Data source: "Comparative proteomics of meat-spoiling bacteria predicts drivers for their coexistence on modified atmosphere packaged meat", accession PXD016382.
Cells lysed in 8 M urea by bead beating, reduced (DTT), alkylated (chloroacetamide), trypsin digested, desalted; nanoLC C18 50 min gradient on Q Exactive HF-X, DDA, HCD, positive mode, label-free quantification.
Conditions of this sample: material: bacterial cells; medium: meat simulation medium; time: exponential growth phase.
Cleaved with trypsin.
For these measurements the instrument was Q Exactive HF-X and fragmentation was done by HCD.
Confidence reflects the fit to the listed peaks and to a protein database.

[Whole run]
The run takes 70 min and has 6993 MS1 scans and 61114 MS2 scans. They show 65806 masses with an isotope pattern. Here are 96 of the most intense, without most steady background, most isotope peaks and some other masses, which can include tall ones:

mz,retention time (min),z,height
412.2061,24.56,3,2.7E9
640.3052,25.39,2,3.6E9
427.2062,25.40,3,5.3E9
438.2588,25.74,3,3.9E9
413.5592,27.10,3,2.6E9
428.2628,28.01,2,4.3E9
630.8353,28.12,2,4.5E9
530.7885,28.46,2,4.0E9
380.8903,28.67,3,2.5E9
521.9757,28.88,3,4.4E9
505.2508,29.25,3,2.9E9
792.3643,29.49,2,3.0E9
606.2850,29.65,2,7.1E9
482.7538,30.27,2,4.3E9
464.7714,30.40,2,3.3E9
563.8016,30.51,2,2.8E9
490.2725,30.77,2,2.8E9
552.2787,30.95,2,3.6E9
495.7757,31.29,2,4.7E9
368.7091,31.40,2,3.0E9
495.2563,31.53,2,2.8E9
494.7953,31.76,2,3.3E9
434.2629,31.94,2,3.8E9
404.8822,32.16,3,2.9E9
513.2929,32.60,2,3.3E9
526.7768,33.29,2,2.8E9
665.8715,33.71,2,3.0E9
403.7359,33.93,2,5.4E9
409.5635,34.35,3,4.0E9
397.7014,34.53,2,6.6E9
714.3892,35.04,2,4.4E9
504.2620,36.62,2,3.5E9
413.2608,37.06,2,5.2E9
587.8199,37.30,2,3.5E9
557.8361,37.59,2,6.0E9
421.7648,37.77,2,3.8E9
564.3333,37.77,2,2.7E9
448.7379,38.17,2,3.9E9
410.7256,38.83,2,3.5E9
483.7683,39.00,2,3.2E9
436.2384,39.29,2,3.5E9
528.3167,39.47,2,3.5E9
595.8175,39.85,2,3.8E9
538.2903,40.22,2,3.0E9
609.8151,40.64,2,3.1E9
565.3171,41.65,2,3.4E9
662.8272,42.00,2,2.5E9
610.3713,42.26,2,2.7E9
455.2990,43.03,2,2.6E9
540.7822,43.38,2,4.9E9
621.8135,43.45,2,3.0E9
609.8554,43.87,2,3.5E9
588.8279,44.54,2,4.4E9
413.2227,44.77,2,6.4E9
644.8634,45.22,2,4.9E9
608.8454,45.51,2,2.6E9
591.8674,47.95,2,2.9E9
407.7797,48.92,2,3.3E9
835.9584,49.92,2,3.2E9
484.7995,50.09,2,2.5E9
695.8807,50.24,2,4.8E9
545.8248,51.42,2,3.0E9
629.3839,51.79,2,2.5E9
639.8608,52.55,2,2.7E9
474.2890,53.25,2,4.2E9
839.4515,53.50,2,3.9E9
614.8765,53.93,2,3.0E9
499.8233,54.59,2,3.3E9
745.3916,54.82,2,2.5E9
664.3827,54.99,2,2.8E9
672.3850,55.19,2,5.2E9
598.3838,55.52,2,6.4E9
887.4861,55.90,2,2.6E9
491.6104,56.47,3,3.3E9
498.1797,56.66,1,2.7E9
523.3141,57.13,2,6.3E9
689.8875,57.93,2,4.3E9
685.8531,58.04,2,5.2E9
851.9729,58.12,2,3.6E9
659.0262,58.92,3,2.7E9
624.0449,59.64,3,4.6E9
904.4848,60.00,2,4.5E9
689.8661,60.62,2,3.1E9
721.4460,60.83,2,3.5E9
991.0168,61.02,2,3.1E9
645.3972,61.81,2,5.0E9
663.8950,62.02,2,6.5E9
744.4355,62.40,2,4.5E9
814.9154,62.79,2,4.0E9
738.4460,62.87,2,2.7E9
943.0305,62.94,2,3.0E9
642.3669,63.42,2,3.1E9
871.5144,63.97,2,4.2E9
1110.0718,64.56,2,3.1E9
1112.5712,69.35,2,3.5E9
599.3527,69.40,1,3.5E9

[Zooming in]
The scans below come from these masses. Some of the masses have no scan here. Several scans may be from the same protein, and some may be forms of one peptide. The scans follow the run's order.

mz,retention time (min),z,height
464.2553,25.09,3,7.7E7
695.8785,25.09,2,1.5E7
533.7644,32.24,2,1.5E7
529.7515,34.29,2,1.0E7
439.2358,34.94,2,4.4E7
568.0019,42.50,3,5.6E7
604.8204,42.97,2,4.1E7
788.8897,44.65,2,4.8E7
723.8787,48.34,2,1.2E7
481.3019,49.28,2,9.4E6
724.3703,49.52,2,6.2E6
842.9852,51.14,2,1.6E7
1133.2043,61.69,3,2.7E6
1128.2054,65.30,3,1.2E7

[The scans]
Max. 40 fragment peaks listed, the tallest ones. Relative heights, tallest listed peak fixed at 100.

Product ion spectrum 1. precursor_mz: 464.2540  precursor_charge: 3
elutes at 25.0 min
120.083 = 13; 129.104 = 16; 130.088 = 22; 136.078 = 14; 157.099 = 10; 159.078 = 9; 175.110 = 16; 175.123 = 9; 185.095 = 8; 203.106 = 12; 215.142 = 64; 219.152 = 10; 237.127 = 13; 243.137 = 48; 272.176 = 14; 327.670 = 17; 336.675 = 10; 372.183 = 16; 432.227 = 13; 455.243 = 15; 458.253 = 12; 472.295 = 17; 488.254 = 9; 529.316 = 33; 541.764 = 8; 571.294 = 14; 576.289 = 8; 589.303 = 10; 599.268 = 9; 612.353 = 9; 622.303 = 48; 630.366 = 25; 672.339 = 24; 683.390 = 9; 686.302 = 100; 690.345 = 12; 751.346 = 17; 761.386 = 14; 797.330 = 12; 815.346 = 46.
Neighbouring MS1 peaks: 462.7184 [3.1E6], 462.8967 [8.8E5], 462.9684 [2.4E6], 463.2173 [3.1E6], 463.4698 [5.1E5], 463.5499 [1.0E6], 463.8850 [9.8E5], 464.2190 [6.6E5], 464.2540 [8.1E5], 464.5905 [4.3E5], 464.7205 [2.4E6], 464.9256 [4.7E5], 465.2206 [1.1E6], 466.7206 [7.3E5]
Proposed peptide: RTETTTATGTVPR
Confidence: 99%
Not ruled out: none close
Protein: Penicillin-binding protein (CKN69_12300, A0A7Z8CXM4)
Explained peaks:
y5+: 529.32
y6+: 630.37
b6-H2O+: 672.34
y4+: 472.30
b5-H2O+: 571.29
y2+: 272.18
b7+: 761.39
b6+: 690.35
precursor-H2O+++: 458.25
b5+: 589.30
b6-H2O++: 336.68
b4+: 488.25
y7-H2O+: 683.39
y6-H2O+: 612.35
y1+: 175.12

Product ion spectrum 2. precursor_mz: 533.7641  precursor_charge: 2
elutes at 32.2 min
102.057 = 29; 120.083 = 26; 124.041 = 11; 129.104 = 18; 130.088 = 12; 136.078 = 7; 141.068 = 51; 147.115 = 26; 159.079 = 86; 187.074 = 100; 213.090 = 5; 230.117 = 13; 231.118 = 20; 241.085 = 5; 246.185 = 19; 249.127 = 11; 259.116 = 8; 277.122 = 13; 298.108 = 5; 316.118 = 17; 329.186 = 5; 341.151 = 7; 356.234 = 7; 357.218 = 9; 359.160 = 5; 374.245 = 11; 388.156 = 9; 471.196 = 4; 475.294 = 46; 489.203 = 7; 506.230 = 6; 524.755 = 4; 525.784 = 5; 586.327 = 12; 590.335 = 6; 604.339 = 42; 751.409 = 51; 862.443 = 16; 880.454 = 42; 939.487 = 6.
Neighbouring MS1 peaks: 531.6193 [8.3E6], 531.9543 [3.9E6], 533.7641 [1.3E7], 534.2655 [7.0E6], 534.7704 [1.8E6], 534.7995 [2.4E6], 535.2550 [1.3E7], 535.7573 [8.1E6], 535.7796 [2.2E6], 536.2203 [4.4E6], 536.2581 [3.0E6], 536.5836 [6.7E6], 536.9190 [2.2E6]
Proposed peptide: GEEFETQVK
Confidence: 99%
Not ruled out: none close
Protein: Penicillin-binding protein (CKN69_12300, A0A7Z8CXM4)
Explained peaks:
b2+: 187.07
a2+: 159.08
y6+: 751.41
y4+: 475.29
y7+: 880.45
y5+: 604.34
E immonium: 102.06
y1+: 147.12
F immonium: 120.08
y2+: 246.19
y1-H2O+: 129.10
b3+: 316.12
y7-H2O+: 862.44
internal EF: 277.12
internal TQ: 230.12
y5-H2O+: 586.33
y1-NH3+: 130.09
y3+: 374.25
internal EF-CO: 249.13
y3-NH3+: 357.22
internal ETQ-H2O: 341.15
y3-H2O+: 356.23
internal FETQ: 506.23
internal ETQ: 359.16
b3-H2O+: 298.11
internal TQV: 329.19
precursor-H2O++: 524.76

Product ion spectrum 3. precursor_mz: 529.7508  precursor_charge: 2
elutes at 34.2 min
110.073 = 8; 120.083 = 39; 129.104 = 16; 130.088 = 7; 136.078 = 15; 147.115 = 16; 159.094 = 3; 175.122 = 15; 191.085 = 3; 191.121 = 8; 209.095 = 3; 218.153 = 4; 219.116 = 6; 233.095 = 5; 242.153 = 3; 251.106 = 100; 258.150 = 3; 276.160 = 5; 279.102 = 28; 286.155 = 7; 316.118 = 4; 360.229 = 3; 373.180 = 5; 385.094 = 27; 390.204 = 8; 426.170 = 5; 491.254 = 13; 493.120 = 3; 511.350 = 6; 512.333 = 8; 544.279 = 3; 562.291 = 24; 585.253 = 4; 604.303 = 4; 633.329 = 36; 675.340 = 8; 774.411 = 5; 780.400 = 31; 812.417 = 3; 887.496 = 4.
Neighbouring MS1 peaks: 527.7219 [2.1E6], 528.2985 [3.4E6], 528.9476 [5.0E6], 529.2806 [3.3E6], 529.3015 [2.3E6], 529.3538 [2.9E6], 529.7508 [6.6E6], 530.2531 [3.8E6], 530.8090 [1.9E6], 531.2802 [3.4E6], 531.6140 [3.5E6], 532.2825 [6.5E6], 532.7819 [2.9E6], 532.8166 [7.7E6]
Proposed peptide: DYFAATNEK
Confidence: 99%
Not ruled out: none close
Protein: Penicillin-binding protein (CKN69_12300, A0A7Z8CXM4)
Explained peaks:
a2+: 251.11
F immonium: 120.08
y6+: 633.33
y7+: 780.40
b2+: 279.10
y5+: 562.29
y1+: 147.12
y1-H2O+: 129.10
Y immonium: 136.08
y4+: 491.25
y3+: 390.20
internal FA-CO: 191.12
y1-NH3+: 130.09
internal FA: 219.12
b3+: 426.17
y2+: 276.16
y3-NH3+: 373.18
y2-H2O+: 258.15
y5-H2O+: 544.28
Probable second peptide in the scan: M[Oxidation]TAQHILVADEAAAK, 3+, precursor 528.95. Ions: y2+ 218.15, y4+ 360.23, b5+ 585.25, y6+ 604.30, y7+ 675.34, y8+ 774.41, y9+ 887.50

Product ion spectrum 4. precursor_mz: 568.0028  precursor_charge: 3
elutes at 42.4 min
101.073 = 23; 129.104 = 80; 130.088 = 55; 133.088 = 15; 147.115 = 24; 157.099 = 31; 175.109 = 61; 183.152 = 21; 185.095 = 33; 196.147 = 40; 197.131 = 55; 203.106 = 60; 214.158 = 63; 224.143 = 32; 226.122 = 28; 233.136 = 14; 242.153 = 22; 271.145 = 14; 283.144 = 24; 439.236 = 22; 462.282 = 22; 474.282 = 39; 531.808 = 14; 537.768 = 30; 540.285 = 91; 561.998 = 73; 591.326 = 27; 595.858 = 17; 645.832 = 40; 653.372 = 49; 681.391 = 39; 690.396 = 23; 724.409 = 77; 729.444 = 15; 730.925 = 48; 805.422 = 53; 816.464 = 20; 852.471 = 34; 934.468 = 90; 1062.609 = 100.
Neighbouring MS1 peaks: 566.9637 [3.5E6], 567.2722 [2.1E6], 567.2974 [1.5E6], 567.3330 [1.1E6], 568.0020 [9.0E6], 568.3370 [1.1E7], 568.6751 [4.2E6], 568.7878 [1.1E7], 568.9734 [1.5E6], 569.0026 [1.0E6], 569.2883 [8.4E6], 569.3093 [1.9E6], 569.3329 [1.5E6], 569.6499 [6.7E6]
Proposed peptide: QLVGNKPLQAITYTR
Confidence: 99%
Not ruled out: none close
Protein: Penicillin-binding protein (CKN69_12300, A0A7Z8CXM4)
Explained peaks:
y9+: 1062.61
y4+: 540.29
internal VG-CO: 129.10
y6+: 724.41
precursor-H2O+++: 562.00
a2+: 214.16
y5+: 653.37
y13++: 730.93
y12++: 681.39
y7+: 852.47
b2-H2O+: 224.14
internal VG: 157.10
a1+: 101.07
b2+: 242.15
y3+: 439.24
y10++: 595.86
internal VGN: 271.15
y9++: 531.81
Probable second peptide in the scan: TTEDVEAMIK, 2+, precursor 568.79. Ions: y1+ 147.12, b2+ 203.11, y4+ 462.28, y5+ 591.33, y6+ 690.40, y7+ 805.42, y8+ 934.47

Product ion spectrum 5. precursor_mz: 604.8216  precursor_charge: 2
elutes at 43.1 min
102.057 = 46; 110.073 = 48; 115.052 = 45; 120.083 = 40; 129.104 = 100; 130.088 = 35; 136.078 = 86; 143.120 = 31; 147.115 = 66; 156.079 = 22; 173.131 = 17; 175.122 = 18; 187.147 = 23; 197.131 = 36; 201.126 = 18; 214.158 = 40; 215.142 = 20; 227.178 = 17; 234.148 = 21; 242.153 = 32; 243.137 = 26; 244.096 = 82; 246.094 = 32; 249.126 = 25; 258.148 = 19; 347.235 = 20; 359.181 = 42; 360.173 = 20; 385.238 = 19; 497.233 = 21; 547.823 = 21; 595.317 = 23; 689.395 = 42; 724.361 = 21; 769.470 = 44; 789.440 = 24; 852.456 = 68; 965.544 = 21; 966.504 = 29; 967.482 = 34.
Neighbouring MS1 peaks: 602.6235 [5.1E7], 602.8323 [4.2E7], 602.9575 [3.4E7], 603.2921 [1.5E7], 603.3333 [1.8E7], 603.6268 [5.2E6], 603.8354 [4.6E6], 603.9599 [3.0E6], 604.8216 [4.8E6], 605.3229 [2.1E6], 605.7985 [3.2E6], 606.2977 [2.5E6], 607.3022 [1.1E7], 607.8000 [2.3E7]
Proposed peptide: GGELYDVQLSK
Confidence: 99%
Not ruled out: none close
Protein: Penicillin-binding protein (CKN69_12300, A0A7Z8CXM4)
Explained peaks:
y1-H2O+: 129.10
Y immonium: 136.08
b3+: 244.10
y7+: 852.46
y1+: 147.12
E immonium: 102.06
b2+: 115.05
y6+: 689.40
y1-NH3+: 130.09
y8+: 965.54
y2+: 234.15
y3+: 347.24

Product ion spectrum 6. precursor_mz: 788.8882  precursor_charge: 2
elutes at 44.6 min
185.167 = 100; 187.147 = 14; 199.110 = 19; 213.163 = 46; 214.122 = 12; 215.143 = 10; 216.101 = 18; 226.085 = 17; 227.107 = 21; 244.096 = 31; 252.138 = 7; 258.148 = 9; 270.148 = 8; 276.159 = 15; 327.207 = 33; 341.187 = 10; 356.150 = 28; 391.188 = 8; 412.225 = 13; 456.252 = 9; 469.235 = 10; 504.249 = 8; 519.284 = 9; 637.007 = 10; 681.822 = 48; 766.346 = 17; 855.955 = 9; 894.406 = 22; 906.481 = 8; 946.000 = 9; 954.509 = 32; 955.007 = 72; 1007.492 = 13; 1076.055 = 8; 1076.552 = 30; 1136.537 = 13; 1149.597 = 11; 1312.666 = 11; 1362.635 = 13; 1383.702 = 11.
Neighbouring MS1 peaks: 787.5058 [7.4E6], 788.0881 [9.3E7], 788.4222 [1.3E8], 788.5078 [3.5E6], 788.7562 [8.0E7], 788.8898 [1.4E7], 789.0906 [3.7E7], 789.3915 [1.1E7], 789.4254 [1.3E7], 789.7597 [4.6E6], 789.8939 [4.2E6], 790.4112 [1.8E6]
Proposed peptide: ITPEEIQFDEAER
Confidence: 99%
Not ruled out: none close
Protein: Penicillin-binding protein (CKN69_12300, A0A7Z8CXM4)
Explained peaks:
y11++: 681.82
y7+: 894.41
y6+: 766.35
a2+: 187.15
y11+: 1362.64
y9+: 1136.54
y8+: 1007.49
b2+: 215.14
y4+: 504.25
Probable second peptide in the scan: IVNEPTAAALAYGLDKTDKDEK, 3+, precursor 788.09. Ions: b2+ 213.16, y2+ 276.16, b3+ 327.21, y3+ 391.19, b4+ 456.25, y4+ 519.28

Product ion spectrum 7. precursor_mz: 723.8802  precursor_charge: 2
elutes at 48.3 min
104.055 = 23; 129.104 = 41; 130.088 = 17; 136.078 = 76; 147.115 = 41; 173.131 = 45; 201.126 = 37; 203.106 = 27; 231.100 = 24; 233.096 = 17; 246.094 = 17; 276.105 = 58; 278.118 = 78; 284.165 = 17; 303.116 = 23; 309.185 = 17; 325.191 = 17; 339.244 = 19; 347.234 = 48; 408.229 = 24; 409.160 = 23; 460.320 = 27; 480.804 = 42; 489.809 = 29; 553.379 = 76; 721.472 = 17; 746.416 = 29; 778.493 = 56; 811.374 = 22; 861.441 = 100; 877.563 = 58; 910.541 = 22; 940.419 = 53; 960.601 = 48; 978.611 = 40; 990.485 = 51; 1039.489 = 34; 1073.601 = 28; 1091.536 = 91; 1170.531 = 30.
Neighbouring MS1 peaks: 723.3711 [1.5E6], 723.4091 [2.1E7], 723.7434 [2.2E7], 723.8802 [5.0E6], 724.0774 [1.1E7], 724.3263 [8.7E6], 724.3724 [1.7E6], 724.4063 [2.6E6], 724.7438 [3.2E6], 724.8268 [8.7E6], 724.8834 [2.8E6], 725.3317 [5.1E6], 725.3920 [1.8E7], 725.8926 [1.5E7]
Proposed peptide: MNGAYALTTTYIK
Confidence: 90%
Not ruled out: none close
Protein: Penicillin-binding protein (CKN69_12300, A0A7Z8CXM4)
Explained peaks:
Y immonium: 136.08
y1+: 147.12
y1-H2O+: 129.10
b11-NH3+: 1170.53
y9+: 1073.60
M immonium: 104.06
b3+: 303.12
y8+: 910.54
b2+: 246.09
y1-NH3+: 130.09

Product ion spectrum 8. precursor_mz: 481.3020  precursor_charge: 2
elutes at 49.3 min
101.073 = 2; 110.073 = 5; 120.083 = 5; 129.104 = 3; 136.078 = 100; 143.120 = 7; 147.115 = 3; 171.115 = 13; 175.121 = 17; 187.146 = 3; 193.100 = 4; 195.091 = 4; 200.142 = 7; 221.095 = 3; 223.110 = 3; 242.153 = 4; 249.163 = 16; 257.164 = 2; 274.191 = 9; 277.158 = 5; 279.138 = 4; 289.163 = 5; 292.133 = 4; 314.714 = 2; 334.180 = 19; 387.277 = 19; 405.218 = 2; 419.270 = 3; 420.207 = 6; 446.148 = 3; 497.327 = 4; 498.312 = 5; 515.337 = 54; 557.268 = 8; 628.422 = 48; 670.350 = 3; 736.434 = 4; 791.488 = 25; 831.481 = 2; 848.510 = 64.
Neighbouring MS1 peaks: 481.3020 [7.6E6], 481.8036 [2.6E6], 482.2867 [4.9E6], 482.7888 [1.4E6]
Proposed peptide: LGYLQIVR
Confidence: 99%
Not ruled out: none close
Protein: Penicillin-binding protein (CKN69_12300, A0A7Z8CXM4)
Explained peaks:
Y immonium: 136.08
y7+: 848.51
y4+: 515.34
y5+: 628.42
y6+: 791.49
y3+: 387.28
b3+: 334.18
y1+: 175.12
internal YL-CO: 249.16
b2+: 171.12
y2+: 274.19
a2+: 143.12
y4-NH3+: 498.31
internal YL: 277.16
internal LQ: 242.15
internal GY-CO: 193.10
y4-H2O+: 497.33
internal GY: 221.10
Q immonium: 101.07
internal YLQ: 405.22
y7-NH3+: 831.48
y5++: 314.71
y2-NH3+: 257.16

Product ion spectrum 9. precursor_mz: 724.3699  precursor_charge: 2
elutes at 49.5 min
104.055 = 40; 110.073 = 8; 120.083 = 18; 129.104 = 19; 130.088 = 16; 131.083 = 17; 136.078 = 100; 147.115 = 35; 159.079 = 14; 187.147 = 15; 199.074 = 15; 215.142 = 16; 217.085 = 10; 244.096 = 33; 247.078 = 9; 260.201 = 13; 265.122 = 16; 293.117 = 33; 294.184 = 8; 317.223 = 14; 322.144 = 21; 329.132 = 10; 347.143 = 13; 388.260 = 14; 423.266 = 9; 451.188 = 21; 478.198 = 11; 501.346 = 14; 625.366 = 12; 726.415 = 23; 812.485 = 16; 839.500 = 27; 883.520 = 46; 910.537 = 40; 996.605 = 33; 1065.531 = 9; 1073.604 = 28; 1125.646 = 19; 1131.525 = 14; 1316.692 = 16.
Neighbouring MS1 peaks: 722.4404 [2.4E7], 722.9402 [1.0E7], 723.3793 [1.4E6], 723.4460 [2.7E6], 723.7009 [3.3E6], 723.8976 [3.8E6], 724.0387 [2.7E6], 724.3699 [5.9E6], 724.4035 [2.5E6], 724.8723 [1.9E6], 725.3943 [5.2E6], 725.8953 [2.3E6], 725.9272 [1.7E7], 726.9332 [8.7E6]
Relative to scan 7, this peptide measures about 0.98 Da heavier. The peaks in common include scan 7's y1+, y8+ and y9+. Moved by the same mass: scan 7's b2+ to 247.08.
Proposed peptide: MN[Deamidated]GAYALTTTYIK
Confidence: 99%
Not ruled out: none close
Protein: Penicillin-binding protein (CKN69_12300, A0A7Z8CXM4)
Explained peaks:
Y immonium: 136.08
y8+: 910.54
M immonium: 104.06
y1+: 147.12
internal N[Deamidated]GA: 244.10
y9+: 1073.60
y7+: 839.50
y6+: 726.42
y1-H2O+: 129.10
internal TY: 265.12
y1-NH3+: 130.09
y12+: 1316.69
internal LT: 215.14
internal LT-CO: 187.15
y2+: 260.20
y5+: 625.37
b2+: 247.08
y3+: 423.27

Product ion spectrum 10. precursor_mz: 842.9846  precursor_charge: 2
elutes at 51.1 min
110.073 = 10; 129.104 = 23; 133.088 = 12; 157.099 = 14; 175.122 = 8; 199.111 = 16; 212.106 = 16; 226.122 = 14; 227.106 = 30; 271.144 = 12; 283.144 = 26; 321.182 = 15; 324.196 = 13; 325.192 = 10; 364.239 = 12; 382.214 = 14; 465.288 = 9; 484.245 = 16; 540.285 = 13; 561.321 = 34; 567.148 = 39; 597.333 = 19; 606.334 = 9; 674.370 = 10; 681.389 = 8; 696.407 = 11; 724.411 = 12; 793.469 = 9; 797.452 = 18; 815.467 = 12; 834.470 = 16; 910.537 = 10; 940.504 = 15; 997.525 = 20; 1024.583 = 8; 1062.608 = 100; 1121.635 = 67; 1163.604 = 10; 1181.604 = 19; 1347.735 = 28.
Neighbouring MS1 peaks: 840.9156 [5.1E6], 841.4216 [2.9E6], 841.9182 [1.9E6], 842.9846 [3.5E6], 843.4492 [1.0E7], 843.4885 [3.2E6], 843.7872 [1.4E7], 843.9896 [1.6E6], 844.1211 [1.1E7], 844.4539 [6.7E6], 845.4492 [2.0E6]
Compared with scan 4, the neutral mass is about 17.03 Da lighter. The peaks in common include scan 4's y4+, y6+, y9+ and y12++.
Proposed peptide: [Gln->pyro-Glu]-QLVGNKPLQAITYTR
Confidence: 90%
Not ruled out: none close
Protein: Penicillin-binding protein (CKN69_12300, A0A7Z8CXM4)
Explained peaks:
y9+: 1062.61
precursor-NH3++: 834.47
b3+: 324.20
y4+: 540.29
internal VGN: 271.14
y6+: 724.41
b6-NH3+: 606.33
y12++: 681.39
y1+: 175.12
Probable second peptide in the scan: ILHTLTNM[Oxidation]GPSPEPNLTVLYSSK, 3+, precursor 843.45. Ions: y3+ 321.18, b3+ 364.24, b4+ 465.29, y4+ 484.25, y5+ 597.33, y6+ 696.41, b7+ 793.47, y7+ 797.45, y8+ 910.54, b8+ 940.50, b9+ 997.53, y9+ 1024.58, y10+ 1121.64, y12+ 1347.74

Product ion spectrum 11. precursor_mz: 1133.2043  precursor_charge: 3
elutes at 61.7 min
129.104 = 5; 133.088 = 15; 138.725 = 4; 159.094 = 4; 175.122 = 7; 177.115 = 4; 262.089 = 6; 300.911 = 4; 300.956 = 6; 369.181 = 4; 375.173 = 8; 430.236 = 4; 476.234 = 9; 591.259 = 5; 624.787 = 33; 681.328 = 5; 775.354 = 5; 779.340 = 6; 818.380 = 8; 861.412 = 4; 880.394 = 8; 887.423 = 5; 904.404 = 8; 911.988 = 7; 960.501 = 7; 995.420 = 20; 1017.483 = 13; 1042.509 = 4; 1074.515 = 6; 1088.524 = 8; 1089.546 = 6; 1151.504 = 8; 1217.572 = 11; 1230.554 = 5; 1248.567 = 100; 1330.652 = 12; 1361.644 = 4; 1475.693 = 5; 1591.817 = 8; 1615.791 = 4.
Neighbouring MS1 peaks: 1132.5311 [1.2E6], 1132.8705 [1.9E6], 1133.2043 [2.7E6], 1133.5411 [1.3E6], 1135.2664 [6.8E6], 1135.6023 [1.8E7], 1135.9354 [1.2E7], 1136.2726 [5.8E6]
Proposed peptide: SKDVTDEEIAEISENLM[Oxidation]NLPGVDTSTDWDR selected as M+2
Confidence: 98%
Not ruled out: none close
Protein: Penicillin-binding protein (CKN69_12300, A0A7Z8CXM4)
Explained peaks:
y11+: 1248.57
y11++: 624.79
y8+: 995.42
b9+: 1017.48
b12+: 1330.65
b11+: 1217.57
y3+: 476.23
b10+: 1088.52
y7+: 880.39
b8+: 904.40
internal NLM[Oxidation]: 375.17
y10+: 1151.50
y1+: 175.12
b19++: 1074.52
internal M[Oxidation]N: 262.09
y6+: 779.34
y13+: 1475.69
y4+: 591.26
y12++: 681.33
y11-H2O+: 1230.55
b16++: 887.42
b7+: 775.35
b4+: 430.24
W immonium: 159.09
y12+: 1361.64
internal PGVD: 369.18

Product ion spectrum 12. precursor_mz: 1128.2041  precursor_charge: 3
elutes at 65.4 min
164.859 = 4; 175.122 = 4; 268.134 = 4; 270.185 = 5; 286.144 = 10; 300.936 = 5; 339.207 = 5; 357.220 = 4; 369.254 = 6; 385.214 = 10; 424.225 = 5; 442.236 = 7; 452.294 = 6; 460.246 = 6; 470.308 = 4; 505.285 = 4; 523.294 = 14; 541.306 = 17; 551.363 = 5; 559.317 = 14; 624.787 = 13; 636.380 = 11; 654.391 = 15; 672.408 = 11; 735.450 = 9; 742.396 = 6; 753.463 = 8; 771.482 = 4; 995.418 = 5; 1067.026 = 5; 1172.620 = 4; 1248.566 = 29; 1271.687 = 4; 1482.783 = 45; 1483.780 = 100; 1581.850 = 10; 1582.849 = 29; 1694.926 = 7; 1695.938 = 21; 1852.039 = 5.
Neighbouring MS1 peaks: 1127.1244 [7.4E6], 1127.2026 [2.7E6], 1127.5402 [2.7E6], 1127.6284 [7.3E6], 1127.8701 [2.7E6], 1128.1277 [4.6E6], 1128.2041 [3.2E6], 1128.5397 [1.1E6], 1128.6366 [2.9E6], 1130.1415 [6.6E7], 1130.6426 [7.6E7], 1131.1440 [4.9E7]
Proposed peptide: SKDVTDEEIAEISENLMNLPGVDTSTDWDR selected as M+3
Confidence: 15%
Not ruled out: SKDVTDEEIAEISENLMN[Deamidated]LPGVDTSTDWDR selected as M+2 (10%); SKDVTDEEIAEISEN[Deamidated]LMNLPGVDTSTDWDR selected as M+2 (5%)
Protein: Penicillin-binding protein (CKN69_12300, A0A7Z8CXM4), if the peptide is right
Explained peaks for the first candidate:
y11+: 1248.57
y11++: 624.79
y8+: 995.42
y1+: 175.12

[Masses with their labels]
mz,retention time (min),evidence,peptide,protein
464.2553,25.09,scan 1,RTETTTATGTVPR,Penicillin-binding protein (A0A7Z8CXM4)
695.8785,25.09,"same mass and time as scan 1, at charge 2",RTETTTATGTVPR,Penicillin-binding protein (A0A7Z8CXM4)
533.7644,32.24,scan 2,GEEFETQVK,Penicillin-binding protein (A0A7Z8CXM4)
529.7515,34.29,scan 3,DYFAATNEK,Penicillin-binding protein (A0A7Z8CXM4)
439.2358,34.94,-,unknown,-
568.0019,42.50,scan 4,QLVGNKPLQAITYTR,Penicillin-binding protein (A0A7Z8CXM4)
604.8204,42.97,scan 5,GGELYDVQLSK,Penicillin-binding protein (A0A7Z8CXM4)
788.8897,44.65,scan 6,ITPEEIQFDEAER,Penicillin-binding protein (A0A7Z8CXM4)
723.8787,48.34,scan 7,MNGAYALTTTYIK,Penicillin-binding protein (A0A7Z8CXM4)
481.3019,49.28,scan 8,LGYLQIVR,Penicillin-binding protein (A0A7Z8CXM4)
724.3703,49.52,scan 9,MN[Deamidated]GAYALTTTYIK,Penicillin-binding protein (A0A7Z8CXM4)
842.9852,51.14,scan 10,[Gln->pyro-Glu]-QLVGNKPLQAITYTR,Penicillin-binding protein (A0A7Z8CXM4)
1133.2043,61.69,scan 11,SKDVTDEEIAEISENLM[Oxidation]NLPGVDTSTDWDR selected as M+2,Penicillin-binding protein (A0A7Z8CXM4)
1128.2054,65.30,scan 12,SKDVTDEEIAEISENLMNLPGVDTSTDWDR selected as M+3 (only a guess),"Penicillin-binding protein (A0A7Z8CXM4), if the peptide is right"

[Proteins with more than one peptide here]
- Scans 1, 2, 3, 4, 5, 6, 7, 8, 9, 10 and 11: 9 peptides of Penicillin-binding protein (CKN69_12300, A0A7Z8CXM4). These scans cover residues 33-62, 72-86, 120-128, 143-166 and 175-217 of its 676 residues. Scan 12 may belong here too.